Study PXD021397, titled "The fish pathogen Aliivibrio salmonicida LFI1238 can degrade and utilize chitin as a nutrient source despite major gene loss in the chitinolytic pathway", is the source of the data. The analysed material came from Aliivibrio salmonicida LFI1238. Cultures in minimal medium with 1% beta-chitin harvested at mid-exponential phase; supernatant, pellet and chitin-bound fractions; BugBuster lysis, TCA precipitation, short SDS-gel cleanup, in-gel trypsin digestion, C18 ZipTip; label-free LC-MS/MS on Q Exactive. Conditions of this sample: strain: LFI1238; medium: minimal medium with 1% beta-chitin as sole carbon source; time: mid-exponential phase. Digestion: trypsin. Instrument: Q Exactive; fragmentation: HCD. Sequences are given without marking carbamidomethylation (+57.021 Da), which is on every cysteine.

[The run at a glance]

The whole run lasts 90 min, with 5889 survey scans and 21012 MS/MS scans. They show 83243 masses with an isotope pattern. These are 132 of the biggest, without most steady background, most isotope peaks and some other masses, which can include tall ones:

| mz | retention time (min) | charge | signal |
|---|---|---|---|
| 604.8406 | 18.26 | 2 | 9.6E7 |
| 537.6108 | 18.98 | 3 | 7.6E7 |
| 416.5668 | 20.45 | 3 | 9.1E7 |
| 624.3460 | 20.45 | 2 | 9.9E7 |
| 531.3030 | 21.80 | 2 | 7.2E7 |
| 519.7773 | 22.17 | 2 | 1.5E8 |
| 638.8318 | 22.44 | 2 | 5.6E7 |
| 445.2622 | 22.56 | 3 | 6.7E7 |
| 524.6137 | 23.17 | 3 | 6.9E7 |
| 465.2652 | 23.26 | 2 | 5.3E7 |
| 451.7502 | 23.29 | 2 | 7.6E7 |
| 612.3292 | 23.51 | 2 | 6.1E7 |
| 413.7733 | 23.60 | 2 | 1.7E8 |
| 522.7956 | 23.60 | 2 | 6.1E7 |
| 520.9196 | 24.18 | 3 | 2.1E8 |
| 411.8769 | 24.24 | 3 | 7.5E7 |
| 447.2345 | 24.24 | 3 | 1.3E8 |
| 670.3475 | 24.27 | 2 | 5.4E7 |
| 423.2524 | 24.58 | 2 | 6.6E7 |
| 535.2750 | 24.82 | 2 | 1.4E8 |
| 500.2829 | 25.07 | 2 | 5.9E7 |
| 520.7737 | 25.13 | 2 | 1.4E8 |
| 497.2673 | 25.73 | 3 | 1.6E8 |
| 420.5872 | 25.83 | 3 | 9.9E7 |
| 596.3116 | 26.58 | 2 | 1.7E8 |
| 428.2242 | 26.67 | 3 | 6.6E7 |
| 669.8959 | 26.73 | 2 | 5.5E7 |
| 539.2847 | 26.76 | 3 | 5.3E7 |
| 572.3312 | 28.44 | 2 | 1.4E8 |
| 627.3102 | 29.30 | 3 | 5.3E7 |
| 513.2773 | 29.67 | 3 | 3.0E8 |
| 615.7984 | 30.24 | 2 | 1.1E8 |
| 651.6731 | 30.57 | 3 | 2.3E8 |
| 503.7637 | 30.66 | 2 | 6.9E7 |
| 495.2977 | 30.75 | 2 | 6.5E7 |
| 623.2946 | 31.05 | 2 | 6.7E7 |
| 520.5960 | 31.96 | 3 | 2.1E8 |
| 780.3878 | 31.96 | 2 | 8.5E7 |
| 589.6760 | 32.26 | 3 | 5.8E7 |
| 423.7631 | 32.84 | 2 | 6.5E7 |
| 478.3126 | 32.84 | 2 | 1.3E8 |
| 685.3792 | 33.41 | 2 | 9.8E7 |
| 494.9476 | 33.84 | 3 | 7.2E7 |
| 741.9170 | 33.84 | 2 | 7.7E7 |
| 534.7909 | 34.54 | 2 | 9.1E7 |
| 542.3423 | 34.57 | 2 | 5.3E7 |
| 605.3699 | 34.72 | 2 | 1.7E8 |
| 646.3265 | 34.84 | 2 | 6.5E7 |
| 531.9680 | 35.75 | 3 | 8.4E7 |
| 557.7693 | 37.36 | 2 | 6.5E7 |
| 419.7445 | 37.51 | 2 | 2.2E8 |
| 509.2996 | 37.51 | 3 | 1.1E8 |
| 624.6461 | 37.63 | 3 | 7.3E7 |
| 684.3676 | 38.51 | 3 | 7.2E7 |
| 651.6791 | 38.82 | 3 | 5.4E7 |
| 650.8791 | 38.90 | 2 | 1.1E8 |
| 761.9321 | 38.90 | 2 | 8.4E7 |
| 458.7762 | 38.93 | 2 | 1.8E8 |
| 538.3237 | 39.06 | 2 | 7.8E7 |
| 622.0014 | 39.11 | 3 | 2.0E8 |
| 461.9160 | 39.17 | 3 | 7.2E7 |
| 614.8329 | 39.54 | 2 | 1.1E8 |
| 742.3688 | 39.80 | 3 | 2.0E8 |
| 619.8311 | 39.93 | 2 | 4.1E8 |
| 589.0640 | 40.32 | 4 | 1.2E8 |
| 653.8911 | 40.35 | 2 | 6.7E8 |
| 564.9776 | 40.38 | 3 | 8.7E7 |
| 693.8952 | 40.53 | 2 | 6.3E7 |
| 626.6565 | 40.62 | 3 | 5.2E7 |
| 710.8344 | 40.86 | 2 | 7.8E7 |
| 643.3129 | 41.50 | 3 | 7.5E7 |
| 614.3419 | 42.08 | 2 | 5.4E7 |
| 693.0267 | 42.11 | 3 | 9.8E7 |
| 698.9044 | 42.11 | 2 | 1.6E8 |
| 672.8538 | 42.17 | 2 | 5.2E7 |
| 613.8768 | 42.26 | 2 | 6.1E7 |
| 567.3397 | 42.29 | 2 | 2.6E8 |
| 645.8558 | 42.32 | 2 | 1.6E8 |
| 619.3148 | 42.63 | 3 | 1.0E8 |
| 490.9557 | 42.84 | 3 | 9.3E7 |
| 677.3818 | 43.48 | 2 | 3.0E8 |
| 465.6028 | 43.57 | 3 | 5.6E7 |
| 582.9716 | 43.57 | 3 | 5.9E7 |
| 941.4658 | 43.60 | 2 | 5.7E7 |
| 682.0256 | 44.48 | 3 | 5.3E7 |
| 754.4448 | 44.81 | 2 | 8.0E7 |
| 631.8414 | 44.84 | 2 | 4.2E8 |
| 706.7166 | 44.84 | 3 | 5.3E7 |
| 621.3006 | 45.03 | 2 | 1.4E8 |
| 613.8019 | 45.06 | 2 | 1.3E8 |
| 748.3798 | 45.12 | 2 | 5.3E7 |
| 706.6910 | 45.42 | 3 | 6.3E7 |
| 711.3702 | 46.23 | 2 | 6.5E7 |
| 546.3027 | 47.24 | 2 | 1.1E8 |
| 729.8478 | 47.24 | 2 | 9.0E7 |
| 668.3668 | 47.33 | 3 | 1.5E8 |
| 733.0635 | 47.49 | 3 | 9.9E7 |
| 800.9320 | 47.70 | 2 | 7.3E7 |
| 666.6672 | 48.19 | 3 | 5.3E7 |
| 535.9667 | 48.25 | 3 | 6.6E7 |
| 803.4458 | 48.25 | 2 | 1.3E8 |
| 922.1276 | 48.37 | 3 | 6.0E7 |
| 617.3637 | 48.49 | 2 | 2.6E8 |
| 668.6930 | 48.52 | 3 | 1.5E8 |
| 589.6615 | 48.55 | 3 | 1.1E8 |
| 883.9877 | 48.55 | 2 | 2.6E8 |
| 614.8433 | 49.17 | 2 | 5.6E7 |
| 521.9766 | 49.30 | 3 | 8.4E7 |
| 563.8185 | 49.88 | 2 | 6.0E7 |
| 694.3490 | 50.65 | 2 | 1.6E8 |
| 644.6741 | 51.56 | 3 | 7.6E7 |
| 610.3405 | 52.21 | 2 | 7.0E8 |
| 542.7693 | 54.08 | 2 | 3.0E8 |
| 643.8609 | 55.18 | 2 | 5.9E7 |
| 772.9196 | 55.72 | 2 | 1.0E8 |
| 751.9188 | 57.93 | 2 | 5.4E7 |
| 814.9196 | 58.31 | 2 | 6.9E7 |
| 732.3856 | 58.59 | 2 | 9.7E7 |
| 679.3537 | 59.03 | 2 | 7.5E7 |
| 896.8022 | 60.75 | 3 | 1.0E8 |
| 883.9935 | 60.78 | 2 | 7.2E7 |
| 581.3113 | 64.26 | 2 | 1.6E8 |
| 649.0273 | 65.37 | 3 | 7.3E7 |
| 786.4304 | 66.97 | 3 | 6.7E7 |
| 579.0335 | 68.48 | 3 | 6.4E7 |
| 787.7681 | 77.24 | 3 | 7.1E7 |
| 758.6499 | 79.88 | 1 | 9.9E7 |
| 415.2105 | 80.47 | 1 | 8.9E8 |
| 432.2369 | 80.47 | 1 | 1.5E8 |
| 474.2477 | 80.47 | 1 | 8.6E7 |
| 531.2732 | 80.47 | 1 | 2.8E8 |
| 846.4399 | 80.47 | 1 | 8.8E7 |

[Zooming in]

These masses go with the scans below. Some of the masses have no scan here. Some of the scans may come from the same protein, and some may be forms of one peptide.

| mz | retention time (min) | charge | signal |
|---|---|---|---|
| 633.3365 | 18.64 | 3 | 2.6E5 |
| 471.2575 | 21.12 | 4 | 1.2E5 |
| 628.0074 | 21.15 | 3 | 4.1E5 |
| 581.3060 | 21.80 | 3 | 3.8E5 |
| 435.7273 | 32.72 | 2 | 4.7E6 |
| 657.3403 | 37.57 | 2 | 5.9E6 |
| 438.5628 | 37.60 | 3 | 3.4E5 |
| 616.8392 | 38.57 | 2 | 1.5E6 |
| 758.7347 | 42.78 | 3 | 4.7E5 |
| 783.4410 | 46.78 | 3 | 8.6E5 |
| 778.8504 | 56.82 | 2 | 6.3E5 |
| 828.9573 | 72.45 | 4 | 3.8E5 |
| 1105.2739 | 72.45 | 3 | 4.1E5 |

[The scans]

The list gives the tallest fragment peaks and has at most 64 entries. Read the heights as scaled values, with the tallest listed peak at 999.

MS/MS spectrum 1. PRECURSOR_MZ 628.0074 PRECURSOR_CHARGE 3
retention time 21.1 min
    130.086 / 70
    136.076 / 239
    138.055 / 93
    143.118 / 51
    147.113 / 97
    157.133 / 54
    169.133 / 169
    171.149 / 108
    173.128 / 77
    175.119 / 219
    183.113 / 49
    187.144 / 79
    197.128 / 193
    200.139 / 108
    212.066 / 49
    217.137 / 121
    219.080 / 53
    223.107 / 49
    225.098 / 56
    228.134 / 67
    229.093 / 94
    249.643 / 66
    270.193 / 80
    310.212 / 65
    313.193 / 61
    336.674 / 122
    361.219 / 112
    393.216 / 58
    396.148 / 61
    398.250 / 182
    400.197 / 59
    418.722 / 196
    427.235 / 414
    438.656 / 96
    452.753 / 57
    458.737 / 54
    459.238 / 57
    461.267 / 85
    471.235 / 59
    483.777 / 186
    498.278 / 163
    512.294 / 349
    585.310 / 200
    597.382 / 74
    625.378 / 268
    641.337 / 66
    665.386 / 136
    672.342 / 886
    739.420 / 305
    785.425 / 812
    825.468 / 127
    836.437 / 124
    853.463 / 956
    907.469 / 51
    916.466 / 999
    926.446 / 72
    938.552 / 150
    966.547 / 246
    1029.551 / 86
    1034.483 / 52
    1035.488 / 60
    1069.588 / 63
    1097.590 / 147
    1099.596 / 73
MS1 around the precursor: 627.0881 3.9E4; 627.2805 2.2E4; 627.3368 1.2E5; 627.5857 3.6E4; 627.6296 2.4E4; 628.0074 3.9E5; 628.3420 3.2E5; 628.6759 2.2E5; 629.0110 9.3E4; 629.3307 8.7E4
Peptide: RIQNLNNIMISSHSVR
Est. probability: 0.99
From: Exported protein, putative phage protein (VSAL_I0775, B6EH31)
Peaks accounted for:
    130.086 / 70 <unassigned>
    136.076 / 239 <unassigned>
    138.055 / 93 <unassigned>
    143.118 / 51 <unassigned>
    147.113 / 97 <unassigned>
    157.133 / 54 <unassigned>
    169.133 / 169 <unassigned>
    171.149 / 108 <unassigned>
    173.128 / 77 <unassigned>
    175.119 / 219 <y1>
    183.113 / 49 <unassigned>
    187.144 / 79 <unassigned>
    197.128 / 193 <unassigned>
    200.139 / 108 <internal-NL-CO>
    212.066 / 49 <unassigned>
    217.137 / 121 <unassigned>
    219.080 / 53 <unassigned>
    223.107 / 49 <unassigned>
    225.098 / 56 <internal-SH>
    228.134 / 67 <internal-NL>
    229.093 / 94 <internal-NN>
    249.643 / 66 <y4²⁺>
    270.193 / 80 <b2>
    310.212 / 65 <unassigned>
    313.193 / 61 <b5²⁺>
    336.674 / 122 <y6²⁺>
    361.219 / 112 <y3>
    393.216 / 58 <y7²⁺>
    396.148 / 61 <unassigned>
    398.250 / 182 <b3>
    400.197 / 59 <unassigned>
    418.722 / 196 <b7-NH3²⁺>
    427.235 / 414 <b7²⁺>
    438.656 / 96 <unassigned>
    452.753 / 57 <unassigned>
    458.737 / 54 <y8²⁺>
    459.238 / 57 <y8²⁺ M+1>
    461.267 / 85 <unassigned>
    471.235 / 59 <unassigned>
    483.777 / 186 <b8²⁺>
    498.278 / 163 <y4>
    512.294 / 349 <b4>
    585.310 / 200 <y5>
    597.382 / 74 <a5>
    625.378 / 268 <b5>
    641.337 / 66 <unassigned>
    665.386 / 136 <unassigned>
    672.342 / 886 <y6>
    739.420 / 305 <b6>
    785.425 / 812 <y7>
    825.468 / 127 <a7>
    836.437 / 124 <b7-NH3>
    853.463 / 956 <b7>
    907.469 / 51 <unassigned>
    916.466 / 999 <y8>
    926.446 / 72 <unassigned>
    938.552 / 150 <a8>
    966.547 / 246 <b8>
    1029.551 / 86 <y9>
    1034.483 / 52 <unassigned>
    1035.488 / 60 <unassigned>
    1069.588 / 63 <a9>
    1097.590 / 147 <b9>
    1099.596 / 73 <unassigned>
Likely interfering peptide: YVHAVAESYGVPVILHTDHAAKK/4 at m/z 627.09, with y1 147.11, b3 400.20, b4 471.24, b6 641.34, y8 907.47

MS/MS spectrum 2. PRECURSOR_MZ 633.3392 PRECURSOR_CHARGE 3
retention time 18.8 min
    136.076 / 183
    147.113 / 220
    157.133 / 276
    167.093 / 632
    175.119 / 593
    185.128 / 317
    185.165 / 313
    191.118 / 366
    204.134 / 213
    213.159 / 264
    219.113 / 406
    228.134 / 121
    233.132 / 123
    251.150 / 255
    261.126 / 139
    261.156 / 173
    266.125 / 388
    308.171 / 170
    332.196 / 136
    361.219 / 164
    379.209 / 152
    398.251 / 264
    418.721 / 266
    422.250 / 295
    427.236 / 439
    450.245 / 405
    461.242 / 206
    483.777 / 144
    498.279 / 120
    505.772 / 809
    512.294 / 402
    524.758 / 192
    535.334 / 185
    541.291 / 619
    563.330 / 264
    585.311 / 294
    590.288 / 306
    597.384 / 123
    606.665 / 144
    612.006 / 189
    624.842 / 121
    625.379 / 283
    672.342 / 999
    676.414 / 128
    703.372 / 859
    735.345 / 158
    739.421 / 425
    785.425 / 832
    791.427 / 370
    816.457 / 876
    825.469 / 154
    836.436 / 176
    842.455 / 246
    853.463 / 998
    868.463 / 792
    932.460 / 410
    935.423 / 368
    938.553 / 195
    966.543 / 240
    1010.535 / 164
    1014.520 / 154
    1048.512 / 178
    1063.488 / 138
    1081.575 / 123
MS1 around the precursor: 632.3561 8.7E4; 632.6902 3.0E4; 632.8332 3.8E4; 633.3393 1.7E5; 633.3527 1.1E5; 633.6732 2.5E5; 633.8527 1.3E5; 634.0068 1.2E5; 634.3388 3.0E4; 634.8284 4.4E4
Relative to scan 1, the neutral mass is about 16.00 Da heavier. The peaks in common include scan 1's b8, b8²⁺, y1, y3, y4, y5, y6 and y7. Moved by the same mass: that scan's y8 to 932.46.
Peptide: RIQNLNNIM[+15.9949]ISSHSVR
Est. probability: 0.99
From: Exported protein, putative phage protein (VSAL_I0775, B6EH31)
Peaks accounted for:
    136.076 / 183 <unassigned>
    147.113 / 220 <unassigned>
    157.133 / 276 <unassigned>
    167.093 / 632 <unassigned>
    175.119 / 593 <y1>
    185.128 / 317 <unassigned>
    185.165 / 313 <unassigned>
    191.118 / 366 <b3-NH3²⁺>
    204.134 / 213 <unassigned>
    213.159 / 264 <unassigned>
    219.113 / 406 <unassigned>
    228.134 / 121 <unassigned>
    233.132 / 123 <unassigned>
    251.150 / 255 <unassigned>
    261.126 / 139 <unassigned>
    261.156 / 173 <unassigned>
    266.125 / 388 <unassigned>
    308.171 / 170 <unassigned>
    332.196 / 136 <unassigned>
    361.219 / 164 <y3>
    379.209 / 152 <unassigned>
    398.251 / 264 <b3>
    418.721 / 266 <b7-NH3²⁺>
    422.250 / 295 <unassigned>
    427.236 / 439 <b7²⁺>
    450.245 / 405 <unassigned>
    461.242 / 206 <internal-IM[+15.9949]IS>
    483.777 / 144 <b8²⁺>
    498.279 / 120 <y4>
    505.772 / 809 <unassigned>
    512.294 / 402 <b4>
    524.758 / 192 <unassigned>
    535.334 / 185 <unassigned>
    541.291 / 619 <unassigned>
    563.330 / 264 <unassigned>
    585.311 / 294 <y5>
    590.288 / 306 <unassigned>
    597.384 / 123 <a5>
    606.665 / 144 <unassigned>
    612.006 / 189 <precursor-CH4SO³⁺>
    624.842 / 121 <unassigned>
    625.379 / 283 <b5>
    672.342 / 999 <y6>
    676.414 / 128 <unassigned>
    703.372 / 859 <unassigned>
    735.345 / 158 <unassigned>
    739.421 / 425 <b6>
    785.425 / 832 <y7>
    791.427 / 370 <unassigned>
    816.457 / 876 <unassigned>
    825.469 / 154 <a7>
    836.436 / 176 <b7-NH3>
    842.455 / 246 <unassigned>
    853.463 / 998 <b7>
    868.463 / 792 <y8-CH4SO>
    932.460 / 410 <y8>
    935.423 / 368 <unassigned>
    938.553 / 195 <a8>
    966.543 / 240 <b8>
    1010.535 / 164 <unassigned>
    1014.520 / 154 <unassigned>
    1048.512 / 178 <unassigned>
    1063.488 / 138 <unassigned>
    1081.575 / 123 <unassigned>

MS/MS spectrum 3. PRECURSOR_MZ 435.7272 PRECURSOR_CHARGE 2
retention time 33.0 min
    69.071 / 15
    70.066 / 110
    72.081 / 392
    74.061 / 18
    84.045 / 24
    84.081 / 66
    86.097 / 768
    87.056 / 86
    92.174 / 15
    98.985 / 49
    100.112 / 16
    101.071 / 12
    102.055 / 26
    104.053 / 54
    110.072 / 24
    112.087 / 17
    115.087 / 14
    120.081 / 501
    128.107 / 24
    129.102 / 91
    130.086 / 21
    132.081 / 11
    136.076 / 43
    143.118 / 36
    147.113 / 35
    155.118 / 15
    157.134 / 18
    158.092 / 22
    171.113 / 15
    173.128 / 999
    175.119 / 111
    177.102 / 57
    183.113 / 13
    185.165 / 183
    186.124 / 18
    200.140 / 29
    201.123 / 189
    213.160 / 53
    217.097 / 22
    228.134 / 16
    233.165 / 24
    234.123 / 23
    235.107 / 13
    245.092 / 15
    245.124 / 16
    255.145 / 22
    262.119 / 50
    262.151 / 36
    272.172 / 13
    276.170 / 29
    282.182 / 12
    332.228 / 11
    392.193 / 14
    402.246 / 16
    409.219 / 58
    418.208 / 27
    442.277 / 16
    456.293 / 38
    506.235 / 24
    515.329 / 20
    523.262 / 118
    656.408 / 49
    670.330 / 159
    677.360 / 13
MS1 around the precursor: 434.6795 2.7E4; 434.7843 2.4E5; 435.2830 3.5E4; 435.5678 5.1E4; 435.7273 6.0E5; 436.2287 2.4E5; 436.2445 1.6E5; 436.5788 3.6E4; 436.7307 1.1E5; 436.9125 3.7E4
Peptide: SLFNFSR
Est. probability: 0.99
From: Exported protein, putative phage protein (VSAL_I0775, B6EH31)
Peaks accounted for:
    69.071 / 15 <unassigned>
    70.066 / 110 <unassigned>
    72.081 / 392 <unassigned>
    74.061 / 18 <unassigned>
    84.045 / 24 <unassigned>
    84.081 / 66 <unassigned>
    86.097 / 768 <immonium L/I>
    87.056 / 86 <immonium N>
    92.174 / 15 <unassigned>
    98.985 / 49 <unassigned>
    100.112 / 16 <unassigned>
    101.071 / 12 <unassigned>
    102.055 / 26 <unassigned>
    104.053 / 54 <unassigned>
    110.072 / 24 <unassigned>
    112.087 / 17 <immonium R-NH3>
    115.087 / 14 <unassigned>
    120.081 / 501 <immonium F>
    128.107 / 24 <unassigned>
    129.102 / 91 <unassigned>
    130.086 / 21 <unassigned>
    132.081 / 11 <unassigned>
    136.076 / 43 <unassigned>
    143.118 / 36 <unassigned>
    147.113 / 35 <unassigned>
    155.118 / 15 <unassigned>
    157.134 / 18 <unassigned>
    158.092 / 22 <y1-NH3>
    171.113 / 15 <unassigned>
    173.128 / 999 <a2>
    175.119 / 111 <y1>
    177.102 / 57 <unassigned>
    183.113 / 13 <b2-H2O>
    185.165 / 183 <unassigned>
    186.124 / 18 <unassigned>
    200.140 / 29 <unassigned>
    201.123 / 189 <b2>
    213.160 / 53 <unassigned>
    217.097 / 22 <internal-FS-H2O>
    228.134 / 16 <unassigned>
    233.165 / 24 <unassigned>
    234.123 / 23 <internal-FN-CO>
    235.107 / 13 <internal-FS>
    245.092 / 15 <unassigned>
    245.124 / 16 <y2-NH3>
    255.145 / 22 <unassigned>
    262.119 / 50 <internal-FN>
    262.151 / 36 <y2>
    272.172 / 13 <unassigned>
    276.170 / 29 <unassigned>
    282.182 / 12 <unassigned>
    332.228 / 11 <unassigned>
    392.193 / 14 <y3-NH3>
    402.246 / 16 <unassigned>
    409.219 / 58 <y3>
    418.208 / 27 <unassigned>
    442.277 / 16 <unassigned>
    456.293 / 38 <unassigned>
    506.235 / 24 <y4-NH3>
    515.329 / 20 <unassigned>
    523.262 / 118 <y4>
    656.408 / 49 <unassigned>
    670.330 / 159 <y5>
    677.360 / 13 <unassigned>

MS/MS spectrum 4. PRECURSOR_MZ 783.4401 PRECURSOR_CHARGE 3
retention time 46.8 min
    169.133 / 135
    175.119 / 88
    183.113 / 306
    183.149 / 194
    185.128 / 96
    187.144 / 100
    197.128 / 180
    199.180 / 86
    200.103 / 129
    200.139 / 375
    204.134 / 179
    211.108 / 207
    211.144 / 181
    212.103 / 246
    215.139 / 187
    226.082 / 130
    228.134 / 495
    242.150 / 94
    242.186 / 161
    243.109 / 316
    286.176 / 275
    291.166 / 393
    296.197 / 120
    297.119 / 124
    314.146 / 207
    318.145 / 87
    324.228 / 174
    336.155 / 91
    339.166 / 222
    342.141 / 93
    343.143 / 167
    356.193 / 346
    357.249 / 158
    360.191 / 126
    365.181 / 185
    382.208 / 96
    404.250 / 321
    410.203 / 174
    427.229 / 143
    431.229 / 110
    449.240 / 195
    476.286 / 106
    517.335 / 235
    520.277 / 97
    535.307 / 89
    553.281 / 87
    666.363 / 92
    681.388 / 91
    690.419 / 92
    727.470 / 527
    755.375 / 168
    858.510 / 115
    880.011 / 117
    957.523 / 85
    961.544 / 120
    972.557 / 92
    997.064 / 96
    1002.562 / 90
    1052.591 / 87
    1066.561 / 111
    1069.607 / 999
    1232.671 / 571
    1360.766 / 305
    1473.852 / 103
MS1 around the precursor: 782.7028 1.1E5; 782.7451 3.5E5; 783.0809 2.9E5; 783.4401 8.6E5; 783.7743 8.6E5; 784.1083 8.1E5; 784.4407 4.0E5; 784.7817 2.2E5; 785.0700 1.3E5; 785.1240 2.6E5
Peptide: LNQAYTLAIKYPNMPIILSGK
Est. probability: 0.99
From: Exported protein, putative phage protein (VSAL_I0775, B6EH31)
Peaks accounted for:
    169.133 / 135 <unassigned>
    175.119 / 88 <unassigned>
    183.113 / 306 <unassigned>
    183.149 / 194 <internal-PI-CO>
    185.128 / 96 <internal-LA>
    187.144 / 100 <internal-TL-CO>
    197.128 / 180 <internal-TL-H2O>
    199.180 / 86 <unassigned>
    200.103 / 129 <internal-QA>
    200.139 / 375 <a2>
    204.134 / 179 <y2>
    211.108 / 207 <b2-NH3>
    211.144 / 181 <internal-PI>
    212.103 / 246 <internal-PN>
    215.139 / 187 <internal-TL>
    226.082 / 130 <unassigned>
    228.134 / 495 <b2>
    242.150 / 94 <unassigned>
    242.186 / 161 <internal-IK>
    243.109 / 316 <internal-NQ>
    286.176 / 275 <internal-TLA>
    291.166 / 393 <y3>
    296.197 / 120 <unassigned>
    297.119 / 124 <unassigned>
    314.146 / 207 <internal-NQA>
    318.145 / 87 <internal-AYT-H2O>
    324.228 / 174 <internal-PII>
    336.155 / 91 <internal-AYT>
    339.166 / 222 <b3-NH3>
    342.141 / 93 <unassigned>
    343.143 / 167 <internal-PNM>
    356.193 / 346 <b3>
    357.249 / 158 <unassigned>
    360.191 / 126 <unassigned>
    365.181 / 185 <unassigned>
    382.208 / 96 <unassigned>
    404.250 / 321 <y4>
    410.203 / 174 <b4-NH3>
    427.229 / 143 <b4>
    431.229 / 110 <unassigned>
    449.240 / 195 <internal-AYTL>
    476.286 / 106 <internal-AIKY>
    517.335 / 235 <y5>
    520.277 / 97 <unassigned>
    535.307 / 89 <y10²⁺>
    553.281 / 87 <internal-PNMPI>
    666.363 / 92 <internal-PNMPII>
    681.388 / 91 <unassigned>
    690.419 / 92 <unassigned>
    727.470 / 527 <y7>
    755.375 / 168 <unassigned>
    858.510 / 115 <y8>
    880.011 / 117 <y16²⁺>
    957.523 / 85 <unassigned>
    961.544 / 120 <y17²⁺>
    972.557 / 92 <y9>
    997.064 / 96 <y18²⁺>
    1002.562 / 90 <unassigned>
    1052.591 / 87 <unassigned>
    1066.561 / 111 <unassigned>
    1069.607 / 999 <y10>
    1232.671 / 571 <y11>
    1360.766 / 305 <y12>
    1473.852 / 103 <y13>

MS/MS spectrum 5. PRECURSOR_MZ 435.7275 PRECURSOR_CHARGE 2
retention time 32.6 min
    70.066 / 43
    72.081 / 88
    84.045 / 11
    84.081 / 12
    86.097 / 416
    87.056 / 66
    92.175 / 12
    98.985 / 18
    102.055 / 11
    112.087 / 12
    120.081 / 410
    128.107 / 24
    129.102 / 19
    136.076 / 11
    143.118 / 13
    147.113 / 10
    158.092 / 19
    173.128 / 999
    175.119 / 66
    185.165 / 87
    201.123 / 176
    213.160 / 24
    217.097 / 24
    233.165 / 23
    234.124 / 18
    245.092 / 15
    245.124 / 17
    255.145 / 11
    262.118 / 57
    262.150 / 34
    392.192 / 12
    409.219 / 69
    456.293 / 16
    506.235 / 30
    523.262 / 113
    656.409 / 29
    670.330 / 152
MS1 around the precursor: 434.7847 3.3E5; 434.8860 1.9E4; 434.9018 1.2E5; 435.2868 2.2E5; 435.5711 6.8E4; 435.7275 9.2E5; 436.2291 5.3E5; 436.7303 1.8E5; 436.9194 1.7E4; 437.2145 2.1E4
Same precursor as scan 3 and at about the same time. The peaks in common include that scan's b2, y1, y2, y3, y4 and y5.
Peptide: SLFNFSR
Est. probability: 0.99
From: Exported protein, putative phage protein (VSAL_I0775, B6EH31)
Peaks accounted for:
    70.066 / 43 <unassigned>
    72.081 / 88 <unassigned>
    84.045 / 11 <unassigned>
    84.081 / 12 <unassigned>
    86.097 / 416 <immonium L/I>
    87.056 / 66 <immonium N>
    92.175 / 12 <unassigned>
    98.985 / 18 <unassigned>
    102.055 / 11 <unassigned>
    112.087 / 12 <immonium R-NH3>
    120.081 / 410 <immonium F>
    128.107 / 24 <unassigned>
    129.102 / 19 <unassigned>
    136.076 / 11 <unassigned>
    143.118 / 13 <unassigned>
    147.113 / 10 <unassigned>
    158.092 / 19 <y1-NH3>
    173.128 / 999 <a2>
    175.119 / 66 <y1>
    185.165 / 87 <unassigned>
    201.123 / 176 <b2>
    213.160 / 24 <unassigned>
    217.097 / 24 <unassigned>
    233.165 / 23 <unassigned>
    234.124 / 18 <internal-FN-CO>
    245.092 / 15 <unassigned>
    245.124 / 17 <y2-NH3>
    255.145 / 11 <unassigned>
    262.118 / 57 <internal-FN>
    262.150 / 34 <y2>
    392.192 / 12 <y3-NH3>
    409.219 / 69 <y3>
    456.293 / 16 <unassigned>
    506.235 / 30 <y4-NH3>
    523.262 / 113 <y4>
    656.409 / 29 <unassigned>
    670.330 / 152 <y5>

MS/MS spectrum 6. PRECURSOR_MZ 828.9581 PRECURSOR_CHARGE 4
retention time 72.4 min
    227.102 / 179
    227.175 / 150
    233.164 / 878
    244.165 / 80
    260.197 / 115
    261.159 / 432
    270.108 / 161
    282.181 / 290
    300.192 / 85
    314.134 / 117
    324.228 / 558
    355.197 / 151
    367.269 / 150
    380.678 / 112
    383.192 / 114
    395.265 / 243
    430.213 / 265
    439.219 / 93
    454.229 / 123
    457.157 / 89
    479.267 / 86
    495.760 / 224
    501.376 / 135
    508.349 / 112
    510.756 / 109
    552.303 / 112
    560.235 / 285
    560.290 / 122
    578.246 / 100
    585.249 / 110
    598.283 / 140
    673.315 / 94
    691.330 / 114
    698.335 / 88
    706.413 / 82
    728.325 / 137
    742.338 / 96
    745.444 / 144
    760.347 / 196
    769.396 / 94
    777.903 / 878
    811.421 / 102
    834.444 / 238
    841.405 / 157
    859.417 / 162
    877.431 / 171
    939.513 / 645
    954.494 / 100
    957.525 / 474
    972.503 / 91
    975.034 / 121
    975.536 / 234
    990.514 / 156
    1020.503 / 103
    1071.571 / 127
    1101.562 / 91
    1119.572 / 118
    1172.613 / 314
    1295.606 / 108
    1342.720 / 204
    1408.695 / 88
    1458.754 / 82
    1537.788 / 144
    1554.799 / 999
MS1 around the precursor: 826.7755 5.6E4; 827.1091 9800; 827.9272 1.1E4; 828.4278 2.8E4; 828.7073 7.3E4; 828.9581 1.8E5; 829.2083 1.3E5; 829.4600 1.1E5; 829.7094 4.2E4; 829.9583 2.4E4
Peptide: IFPESYTISVLLAPLLPDGITNPDEDKILK at M+1
Est. probability: 0.90
From: Exported protein, putative phage protein (VSAL_I0775, B6EH31)
Peaks accounted for:
    227.102 / 179 <internal-PE>
    227.175 / 150 <internal-LL>
    233.164 / 878 <a2>
    244.165 / 80 <unassigned>
    260.197 / 115 <y2>
    261.159 / 432 <b2>
    270.108 / 161 <internal-PDG>
    282.181 / 290 <internal-LAP>
    300.192 / 85 <y5-NH3²⁺>
    314.134 / 117 <internal-PES>
    324.228 / 558 <internal-PLL>
    355.197 / 151 <unassigned>
    367.269 / 150 <unassigned>
    380.678 / 112 <unassigned>
    383.192 / 114 <internal-LPDG>
    395.265 / 243 <internal-LLAP>
    430.213 / 265 <unassigned>
    439.219 / 93 <unassigned>
    454.229 / 123 <unassigned>
    457.157 / 89 <internal-PDED>
    479.267 / 86 <y8²⁺>
    495.760 / 224 <unassigned>
    501.376 / 135 <y4>
    508.349 / 112 <unassigned>
    510.756 / 109 <unassigned>
    552.303 / 112 <unassigned>
    560.235 / 285 <unassigned>
    560.290 / 122 <unassigned>
    578.246 / 100 <internal-PESYT>
    585.249 / 110 <internal-PDEDK>
    598.283 / 140 <internal-PDGITN>
    673.315 / 94 <unassigned>
    691.330 / 114 <internal-PESYTI>
    698.335 / 88 <internal-PDEDKI>
    706.413 / 82 <unassigned>
    728.325 / 137 <unassigned>
    742.338 / 96 <unassigned>
    745.444 / 144 <y6>
    760.347 / 196 <unassigned>
    769.396 / 94 <y14-NH3²⁺>
    777.903 / 878 <y14²⁺>
    811.421 / 102 <unassigned>
    834.444 / 238 <y15²⁺>
    841.405 / 157 <unassigned>
    859.417 / 162 <unassigned>
    877.431 / 171 <unassigned>
    939.513 / 645 <y17²⁺>
    954.494 / 100 <unassigned>
    957.525 / 474 <y8>
    972.503 / 91 <unassigned>
    975.034 / 121 <y18²⁺>
    975.536 / 234 <y18²⁺ M+1>
    990.514 / 156 <unassigned>
    1020.503 / 103 <b9-H2O>
    1071.571 / 127 <y9>
    1101.562 / 91 <unassigned>
    1119.572 / 118 <b10-H2O>
    1172.613 / 314 <y10>
    1295.606 / 108 <unassigned>
    1342.720 / 204 <y12>
    1408.695 / 88 <unassigned>
    1458.754 / 82 <unassigned>
    1537.788 / 144 <unassigned>
    1554.799 / 999 <y14>

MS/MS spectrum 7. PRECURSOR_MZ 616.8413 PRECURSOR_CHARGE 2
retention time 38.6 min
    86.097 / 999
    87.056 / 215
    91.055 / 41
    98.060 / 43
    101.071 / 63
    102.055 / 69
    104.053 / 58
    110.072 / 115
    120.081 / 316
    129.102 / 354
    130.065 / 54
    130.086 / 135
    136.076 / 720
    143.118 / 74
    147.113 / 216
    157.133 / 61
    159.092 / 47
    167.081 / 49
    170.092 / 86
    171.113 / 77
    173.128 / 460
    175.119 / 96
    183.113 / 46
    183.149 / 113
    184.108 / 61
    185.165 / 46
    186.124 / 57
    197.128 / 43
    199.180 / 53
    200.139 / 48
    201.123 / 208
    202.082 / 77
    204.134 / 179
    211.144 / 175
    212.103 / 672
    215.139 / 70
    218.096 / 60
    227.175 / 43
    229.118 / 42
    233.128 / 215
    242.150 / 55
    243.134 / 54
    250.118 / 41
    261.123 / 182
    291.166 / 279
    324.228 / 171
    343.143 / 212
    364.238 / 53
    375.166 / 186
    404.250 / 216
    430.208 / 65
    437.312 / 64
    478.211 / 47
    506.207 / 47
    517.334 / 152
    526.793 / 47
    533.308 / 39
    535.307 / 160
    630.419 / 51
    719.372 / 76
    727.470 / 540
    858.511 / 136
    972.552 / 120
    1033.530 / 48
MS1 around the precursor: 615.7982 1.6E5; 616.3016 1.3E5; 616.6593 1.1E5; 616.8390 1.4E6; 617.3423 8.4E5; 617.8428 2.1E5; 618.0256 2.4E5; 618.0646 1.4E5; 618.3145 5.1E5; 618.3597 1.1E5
Against scan 4, the neutral mass is about 1115.63 Da lighter. The peaks in common include that scan's y2, y3, y4, y5, y7, y8, y9 and y10²⁺.
Peptide: YPNMPIILSGK
Est. probability: 0.99
From: Exported protein, putative phage protein (VSAL_I0775, B6EH31)
Peaks accounted for:
    86.097 / 999 <immonium L/I>
    87.056 / 215 <immonium N>
    91.055 / 41 <unassigned>
    98.060 / 43 <unassigned>
    101.071 / 63 <unassigned>
    102.055 / 69 <unassigned>
    104.053 / 58 <immonium M>
    110.072 / 115 <unassigned>
    120.081 / 316 <unassigned>
    129.102 / 354 <y1-H2O>
    130.065 / 54 <unassigned>
    130.086 / 135 <y1-NH3>
    136.076 / 720 <immonium Y>
    143.118 / 74 <unassigned>
    147.113 / 216 <y1>
    157.133 / 61 <unassigned>
    159.092 / 47 <unassigned>
    167.081 / 49 <unassigned>
    170.092 / 86 <unassigned>
    171.113 / 77 <unassigned>
    173.128 / 460 <internal-LS-CO>
    175.119 / 96 <unassigned>
    183.113 / 46 <internal-LS-H2O>
    183.149 / 113 <internal-PI-CO>
    184.108 / 61 <internal-PN-CO>
    185.165 / 46 <unassigned>
    186.124 / 57 <y2-H2O>
    197.128 / 43 <unassigned>
    199.180 / 53 <internal-II-CO>
    200.139 / 48 <unassigned>
    201.123 / 208 <internal-LS>
    202.082 / 77 <unassigned>
    204.134 / 179 <y2>
    211.144 / 175 <internal-PI>
    212.103 / 672 <internal-PN>
    215.139 / 70 <unassigned>
    218.096 / 60 <unassigned>
    227.175 / 43 <internal-II>
    229.118 / 42 <unassigned>
    233.128 / 215 <a2>
    242.150 / 55 <unassigned>
    243.134 / 54 <unassigned>
    250.118 / 41 <unassigned>
    261.123 / 182 <b2>
    291.166 / 279 <y3>
    324.228 / 171 <internal-PII>
    343.143 / 212 <internal-PNM>
    364.238 / 53 <y7²⁺>
    375.166 / 186 <b3>
    404.250 / 216 <y4>
    430.208 / 65 <unassigned>
    437.312 / 64 <internal-PIIL>
    478.211 / 47 <a4>
    506.207 / 47 <b4>
    517.334 / 152 <y5>
    526.793 / 47 <y10-NH3²⁺>
    533.308 / 39 <unassigned>
    535.307 / 160 <y10²⁺>
    630.419 / 51 <y6>
    719.372 / 76 <unassigned>
    727.470 / 540 <y7>
    858.511 / 136 <y8>
    972.552 / 120 <y9>
    1033.530 / 48 <unassigned>

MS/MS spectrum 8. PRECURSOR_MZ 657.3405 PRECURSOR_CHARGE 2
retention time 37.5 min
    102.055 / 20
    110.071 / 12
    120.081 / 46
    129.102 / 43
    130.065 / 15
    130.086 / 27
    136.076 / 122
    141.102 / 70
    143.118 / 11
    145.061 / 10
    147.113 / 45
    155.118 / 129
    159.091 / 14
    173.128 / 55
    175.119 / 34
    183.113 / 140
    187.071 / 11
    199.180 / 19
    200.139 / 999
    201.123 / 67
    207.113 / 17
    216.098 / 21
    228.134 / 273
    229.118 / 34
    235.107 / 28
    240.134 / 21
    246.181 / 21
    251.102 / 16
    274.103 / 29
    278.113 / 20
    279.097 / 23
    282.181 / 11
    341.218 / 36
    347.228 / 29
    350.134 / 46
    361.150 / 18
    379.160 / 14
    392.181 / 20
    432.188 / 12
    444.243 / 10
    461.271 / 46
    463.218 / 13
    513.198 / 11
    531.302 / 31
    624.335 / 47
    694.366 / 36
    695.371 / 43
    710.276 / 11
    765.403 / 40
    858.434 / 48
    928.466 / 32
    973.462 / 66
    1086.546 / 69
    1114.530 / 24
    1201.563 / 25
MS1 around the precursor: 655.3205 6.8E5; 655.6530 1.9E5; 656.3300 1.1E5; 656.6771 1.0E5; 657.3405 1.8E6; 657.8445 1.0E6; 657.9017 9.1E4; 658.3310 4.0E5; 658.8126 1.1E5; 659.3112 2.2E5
Peptide: NIIDYAYNTVK
Est. probability: 0.99
From: Exported protein, putative phage protein (VSAL_I0775, B6EH31)
Peaks accounted for:
    102.055 / 20 <unassigned>
    110.071 / 12 <unassigned>
    120.081 / 46 <unassigned>
    129.102 / 43 <y1-H2O>
    130.065 / 15 <unassigned>
    130.086 / 27 <y1-NH3>
    136.076 / 122 <immonium Y>
    141.102 / 70 <unassigned>
    143.118 / 11 <unassigned>
    145.061 / 10 <unassigned>
    147.113 / 45 <y1>
    155.118 / 129 <unassigned>
    159.091 / 14 <unassigned>
    173.128 / 55 <internal-TV-CO>
    175.119 / 34 <unassigned>
    183.113 / 140 <internal-TV-H2O>
    187.071 / 11 <unassigned>
    199.180 / 19 <unassigned>
    200.139 / 999 <a2>
    201.123 / 67 <internal-TV>
    207.113 / 17 <internal-YA-CO>
    216.098 / 21 <internal-NT>
    228.134 / 273 <b2>
    229.118 / 34 <internal-ID>
    235.107 / 28 <internal-YA>
    240.134 / 21 <unassigned>
    246.181 / 21 <y2>
    251.102 / 16 <internal-DY-CO>
    274.103 / 29 <unassigned>
    278.113 / 20 <internal-YN>
    279.097 / 23 <internal-DY>
    282.181 / 11 <unassigned>
    341.218 / 36 <b3>
    347.228 / 29 <y3>
    350.134 / 46 <internal-DYA>
    361.150 / 18 <internal-YNT-H2O>
    379.160 / 14 <internal-YNT>
    392.181 / 20 <internal-IDY>
    432.188 / 12 <unassigned>
    444.243 / 10 <y4-NH3>
    461.271 / 46 <y4>
    463.218 / 13 <internal-IDYA>
    513.198 / 11 <internal-DYAY>
    531.302 / 31 <unassigned>
    624.335 / 47 <y5>
    694.366 / 36 <unassigned>
    695.371 / 43 <y6>
    710.276 / 11 <unassigned>
    765.403 / 40 <unassigned>
    858.434 / 48 <y7>
    928.466 / 32 <unassigned>
    973.462 / 66 <y8>
    1086.546 / 69 <y9>
    1114.530 / 24 <unassigned>
    1201.563 / 25 <unassigned>

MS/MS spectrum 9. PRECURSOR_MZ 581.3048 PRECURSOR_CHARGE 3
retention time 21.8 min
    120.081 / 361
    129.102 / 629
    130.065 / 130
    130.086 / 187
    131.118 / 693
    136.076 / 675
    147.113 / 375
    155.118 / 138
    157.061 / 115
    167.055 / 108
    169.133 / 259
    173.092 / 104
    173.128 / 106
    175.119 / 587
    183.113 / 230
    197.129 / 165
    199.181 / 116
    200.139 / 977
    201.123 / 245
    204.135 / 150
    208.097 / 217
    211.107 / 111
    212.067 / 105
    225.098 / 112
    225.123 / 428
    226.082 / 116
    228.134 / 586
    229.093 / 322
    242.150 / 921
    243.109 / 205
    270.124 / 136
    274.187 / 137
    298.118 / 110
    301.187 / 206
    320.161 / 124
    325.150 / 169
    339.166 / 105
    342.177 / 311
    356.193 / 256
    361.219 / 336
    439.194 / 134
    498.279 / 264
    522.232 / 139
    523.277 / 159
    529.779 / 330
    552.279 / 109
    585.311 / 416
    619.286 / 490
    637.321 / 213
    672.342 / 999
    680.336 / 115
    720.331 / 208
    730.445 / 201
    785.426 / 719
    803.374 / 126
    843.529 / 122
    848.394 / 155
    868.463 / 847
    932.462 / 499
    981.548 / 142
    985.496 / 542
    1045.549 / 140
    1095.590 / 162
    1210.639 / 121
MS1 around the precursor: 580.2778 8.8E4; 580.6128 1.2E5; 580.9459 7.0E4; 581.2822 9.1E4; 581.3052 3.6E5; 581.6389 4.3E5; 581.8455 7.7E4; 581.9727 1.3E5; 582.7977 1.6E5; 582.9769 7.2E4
Relative to scan 2, this peptide measures about 156.10 Da lighter. The peaks in common include that scan's y1, y3, y4, y5, y6, y7 and y8. Shifted by that mass: scan 2's b3 to 242.15 (b2 here), b4 to 356.19 (b3 here).
Peptide: IQNLNNIM[+15.9949]ISSHSVR
Est. probability: 0.99
From: Exported protein, putative phage protein (VSAL_I0775, B6EH31)
Peaks accounted for:
    120.081 / 361 <unassigned>
    129.102 / 629 <unassigned>
    130.065 / 130 <unassigned>
    130.086 / 187 <unassigned>
    131.118 / 693 <unassigned>
    136.076 / 675 <unassigned>
    147.113 / 375 <unassigned>
    155.118 / 138 <unassigned>
    157.061 / 115 <unassigned>
    167.055 / 108 <unassigned>
    169.133 / 259 <unassigned>
    173.092 / 104 <unassigned>
    173.128 / 106 <unassigned>
    175.119 / 587 <y1>
    183.113 / 230 <unassigned>
    197.129 / 165 <unassigned>
    199.181 / 116 <unassigned>
    200.139 / 977 <unassigned>
    201.123 / 245 <unassigned>
    204.135 / 150 <unassigned>
    208.097 / 217 <unassigned>
    211.107 / 111 <unassigned>
    212.067 / 105 <unassigned>
    225.098 / 112 <unassigned>
    225.123 / 428 <b2-NH3>
    226.082 / 116 <unassigned>
    228.134 / 586 <unassigned>
    229.093 / 322 <unassigned>
    242.150 / 921 <b2>
    243.109 / 205 <unassigned>
    270.124 / 136 <unassigned>
    274.187 / 137 <y2>
    298.118 / 110 <unassigned>
    301.187 / 206 <unassigned>
    320.161 / 124 <unassigned>
    325.150 / 169 <unassigned>
    339.166 / 105 <b3-NH3>
    342.177 / 311 <internal-NLN>
    356.193 / 256 <b3>
    361.219 / 336 <y3>
    439.194 / 134 <unassigned>
    498.279 / 264 <y4>
    522.232 / 139 <unassigned>
    523.277 / 159 <y9²⁺>
    529.779 / 330 <unassigned>
    552.279 / 109 <unassigned>
    585.311 / 416 <y5>
    619.286 / 490 <unassigned>
    637.321 / 213 <y11²⁺>
    672.342 / 999 <y6>
    680.336 / 115 <b6-NH3>
    720.331 / 208 <unassigned>
    730.445 / 201 <unassigned>
    785.426 / 719 <y7>
    803.374 / 126 <unassigned>
    843.529 / 122 <unassigned>
    848.394 / 155 <unassigned>
    868.463 / 847 <y8-CH4SO>
    932.462 / 499 <y8>
    981.548 / 142 <y9-CH4SO>
    985.496 / 542 <unassigned>
    1045.549 / 140 <y9>
    1095.590 / 162 <y10-CH4SO>
    1210.639 / 121 <unassigned>
Likely interfering peptide: EWQTPSMER/2 at m/z 582.26, with y4 522.23, y5 619.29, y6 720.33, y7 848.39

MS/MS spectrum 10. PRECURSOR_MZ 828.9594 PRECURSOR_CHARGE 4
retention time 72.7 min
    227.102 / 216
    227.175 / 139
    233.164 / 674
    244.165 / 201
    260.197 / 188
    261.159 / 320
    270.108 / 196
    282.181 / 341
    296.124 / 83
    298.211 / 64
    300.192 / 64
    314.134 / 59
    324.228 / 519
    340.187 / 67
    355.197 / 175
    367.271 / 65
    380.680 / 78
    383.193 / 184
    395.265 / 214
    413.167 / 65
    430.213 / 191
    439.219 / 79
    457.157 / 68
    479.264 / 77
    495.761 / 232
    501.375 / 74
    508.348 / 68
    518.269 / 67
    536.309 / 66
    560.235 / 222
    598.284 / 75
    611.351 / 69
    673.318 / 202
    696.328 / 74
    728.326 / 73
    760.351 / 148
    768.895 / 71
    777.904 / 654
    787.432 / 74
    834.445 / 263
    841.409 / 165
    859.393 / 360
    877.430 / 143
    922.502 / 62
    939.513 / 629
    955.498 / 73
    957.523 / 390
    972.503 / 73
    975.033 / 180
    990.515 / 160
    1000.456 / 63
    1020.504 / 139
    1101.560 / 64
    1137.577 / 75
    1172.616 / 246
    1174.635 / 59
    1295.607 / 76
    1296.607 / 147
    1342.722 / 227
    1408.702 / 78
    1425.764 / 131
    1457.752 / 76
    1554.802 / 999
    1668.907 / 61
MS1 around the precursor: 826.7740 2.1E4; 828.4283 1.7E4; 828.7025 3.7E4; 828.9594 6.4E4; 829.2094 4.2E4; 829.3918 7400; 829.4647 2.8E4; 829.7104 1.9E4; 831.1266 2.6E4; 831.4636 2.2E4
Peptide: IFPESYTISVLLAPLLPDGITNPDEDKILK at M+1
Est. probability: 0.90
From: Exported protein, putative phage protein (VSAL_I0775, B6EH31)
Peaks accounted for:
    227.102 / 216 <internal-PE>
    227.175 / 139 <internal-LL>
    233.164 / 674 <a2>
    244.165 / 201 <unassigned>
    260.197 / 188 <y2>
    261.159 / 320 <b2>
    270.108 / 196 <internal-PDG>
    282.181 / 341 <internal-LAP>
    296.124 / 83 <internal-PES-H2O>
    298.211 / 64 <internal-LLA>
    300.192 / 64 <y5-NH3²⁺>
    314.134 / 59 <internal-PES>
    324.228 / 519 <internal-PLL>
    340.187 / 67 <unassigned>
    355.197 / 175 <unassigned>
    367.271 / 65 <unassigned>
    380.680 / 78 <unassigned>
    383.193 / 184 <internal-LPDG>
    395.265 / 214 <internal-LLAP>
    413.167 / 65 <unassigned>
    430.213 / 191 <unassigned>
    439.219 / 79 <unassigned>
    457.157 / 68 <internal-PDED>
    479.264 / 77 <y8²⁺>
    495.761 / 232 <unassigned>
    501.375 / 74 <y4>
    508.348 / 68 <unassigned>
    518.269 / 67 <unassigned>
    536.309 / 66 <internal-PLLPD>
    560.235 / 222 <unassigned>
    598.284 / 75 <internal-PDGITN>
    611.351 / 69 <unassigned>
    673.318 / 202 <unassigned>
    696.328 / 74 <unassigned>
    728.326 / 73 <unassigned>
    760.351 / 148 <unassigned>
    768.895 / 71 <y14-H2O²⁺>
    777.904 / 654 <y14²⁺>
    787.432 / 74 <unassigned>
    834.445 / 263 <y15²⁺>
    841.409 / 165 <unassigned>
    859.393 / 360 <unassigned>
    877.430 / 143 <unassigned>
    922.502 / 62 <unassigned>
    939.513 / 629 <y17²⁺>
    955.498 / 73 <unassigned>
    957.523 / 390 <y8>
    972.503 / 73 <unassigned>
    975.033 / 180 <y18²⁺>
    990.515 / 160 <unassigned>
    1000.456 / 63 <unassigned>
    1020.504 / 139 <b9-H2O>
    1101.560 / 64 <unassigned>
    1137.577 / 75 <b10>
    1172.616 / 246 <y10>
    1174.635 / 59 <unassigned>
    1295.607 / 76 <unassigned>
    1296.607 / 147 <unassigned>
    1342.722 / 227 <y12>
    1408.702 / 78 <unassigned>
    1425.764 / 131 <unassigned>
    1457.752 / 76 <y13>
    1554.802 / 999 <y14>
    1668.907 / 61 <unassigned>

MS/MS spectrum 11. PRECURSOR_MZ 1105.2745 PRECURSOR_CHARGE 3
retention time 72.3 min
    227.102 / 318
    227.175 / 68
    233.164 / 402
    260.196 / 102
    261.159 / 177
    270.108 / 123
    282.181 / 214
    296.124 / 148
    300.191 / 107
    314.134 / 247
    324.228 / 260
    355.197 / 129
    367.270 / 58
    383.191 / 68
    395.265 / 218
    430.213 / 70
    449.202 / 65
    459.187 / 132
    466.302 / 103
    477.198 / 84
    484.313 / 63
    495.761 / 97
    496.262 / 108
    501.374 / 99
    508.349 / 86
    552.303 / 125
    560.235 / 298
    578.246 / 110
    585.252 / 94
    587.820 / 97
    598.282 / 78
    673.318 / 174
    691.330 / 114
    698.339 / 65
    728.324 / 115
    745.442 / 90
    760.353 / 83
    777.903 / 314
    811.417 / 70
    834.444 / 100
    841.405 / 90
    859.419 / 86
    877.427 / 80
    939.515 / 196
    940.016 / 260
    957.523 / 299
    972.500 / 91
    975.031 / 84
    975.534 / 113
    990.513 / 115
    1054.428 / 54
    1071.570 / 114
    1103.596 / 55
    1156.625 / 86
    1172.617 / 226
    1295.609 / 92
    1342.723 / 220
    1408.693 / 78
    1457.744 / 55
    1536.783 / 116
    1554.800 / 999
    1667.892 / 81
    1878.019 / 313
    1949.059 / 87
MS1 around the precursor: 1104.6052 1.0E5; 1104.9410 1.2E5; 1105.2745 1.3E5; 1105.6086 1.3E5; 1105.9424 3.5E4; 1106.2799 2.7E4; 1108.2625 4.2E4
Peptide: IFPESYTISVLLAPLLPDGITNPDEDKILK at M+2
Est. probability: 0.90
From: Exported protein, putative phage protein (VSAL_I0775, B6EH31)
Peaks accounted for:
    227.102 / 318 <internal-PE>
    227.175 / 68 <internal-LL>
    233.164 / 402 <a2>
    260.196 / 102 <y2>
    261.159 / 177 <b2>
    270.108 / 123 <internal-PDG>
    282.181 / 214 <internal-LAP>
    296.124 / 148 <internal-PES-H2O>
    300.191 / 107 <y5-NH3²⁺>
    314.134 / 247 <internal-PES>
    324.228 / 260 <internal-PLL>
    355.197 / 129 <unassigned>
    367.270 / 58 <unassigned>
    383.191 / 68 <internal-LPDG>
    395.265 / 218 <internal-LLAP>
    430.213 / 70 <unassigned>
    449.202 / 65 <unassigned>
    459.187 / 132 <unassigned>
    466.302 / 103 <unassigned>
    477.198 / 84 <internal-PESY>
    484.313 / 63 <unassigned>
    495.761 / 97 <unassigned>
    496.262 / 108 <unassigned>
    501.374 / 99 <y4>
    508.349 / 86 <unassigned>
    552.303 / 125 <unassigned>
    560.235 / 298 <unassigned>
    578.246 / 110 <internal-PESYT>
    585.252 / 94 <internal-PDEDK>
    587.820 / 97 <unassigned>
    598.282 / 78 <internal-PDGITN>
    673.318 / 174 <unassigned>
    691.330 / 114 <internal-PESYTI>
    698.339 / 65 <internal-PDEDKI>
    728.324 / 115 <unassigned>
    745.442 / 90 <y6>
    760.353 / 83 <unassigned>
    777.903 / 314 <y14²⁺>
    811.417 / 70 <unassigned>
    834.444 / 100 <y15²⁺>
    841.405 / 90 <unassigned>
    859.419 / 86 <unassigned>
    877.427 / 80 <unassigned>
    939.515 / 196 <y17²⁺>
    940.016 / 260 <y17²⁺ M+1>
    957.523 / 299 <y8>
    972.500 / 91 <unassigned>
    975.031 / 84 <y18²⁺>
    975.534 / 113 <y18²⁺ M+1>
    990.513 / 115 <unassigned>
    1054.428 / 54 <unassigned>
    1071.570 / 114 <y9>
    1103.596 / 55 <unassigned>
    1156.625 / 86 <unassigned>
    1172.617 / 226 <y10>
    1295.609 / 92 <unassigned>
    1342.723 / 220 <y12>
    1408.693 / 78 <unassigned>
    1457.744 / 55 <y13>
    1536.783 / 116 <y14-H2O>
    1554.800 / 999 <y14>
    1667.892 / 81 <y15>
    1878.019 / 313 <y17>
    1949.059 / 87 <y18>

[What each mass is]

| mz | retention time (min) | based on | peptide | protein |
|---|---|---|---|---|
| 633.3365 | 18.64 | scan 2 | RIQNLNNIM[+15.9949]ISSHSVR | Exported protein, putative phage protein (B6EH31) |
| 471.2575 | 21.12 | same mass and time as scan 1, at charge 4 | RIQNLNNIMISSHSVR | Exported protein, putative phage protein (B6EH31) |
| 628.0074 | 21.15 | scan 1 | RIQNLNNIMISSHSVR | Exported protein, putative phage protein (B6EH31) |
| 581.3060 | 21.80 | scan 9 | IQNLNNIM[+15.9949]ISSHSVR | Exported protein, putative phage protein (B6EH31) |
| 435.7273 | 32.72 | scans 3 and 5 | SLFNFSR | Exported protein, putative phage protein (B6EH31) |
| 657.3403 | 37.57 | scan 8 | NIIDYAYNTVK | Exported protein, putative phage protein (B6EH31) |
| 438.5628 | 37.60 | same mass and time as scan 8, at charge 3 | NIIDYAYNTVK | Exported protein, putative phage protein (B6EH31) |
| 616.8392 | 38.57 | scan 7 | YPNMPIILSGK | Exported protein, putative phage protein (B6EH31) |
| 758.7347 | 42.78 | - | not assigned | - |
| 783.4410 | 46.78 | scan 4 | LNQAYTLAIKYPNMPIILSGK | Exported protein, putative phage protein (B6EH31) |
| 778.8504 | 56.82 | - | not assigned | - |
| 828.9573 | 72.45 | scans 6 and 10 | IFPESYTISVLLAPLLPDGITNPDEDKILK at M+1 | Exported protein, putative phage protein (B6EH31) |
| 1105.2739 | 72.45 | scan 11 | IFPESYTISVLLAPLLPDGITNPDEDKILK at M+2 | Exported protein, putative phage protein (B6EH31) |

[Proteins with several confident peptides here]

- Scans 1, 2, 3, 4, 5, 6, 7, 8, 9, 10 and 11: 7 peptides of Exported protein, putative phage protein (VSAL_I0775, B6EH31). These scans cover residues 28-43, 90-100, 135-155 and 225-261 of its 337 residues.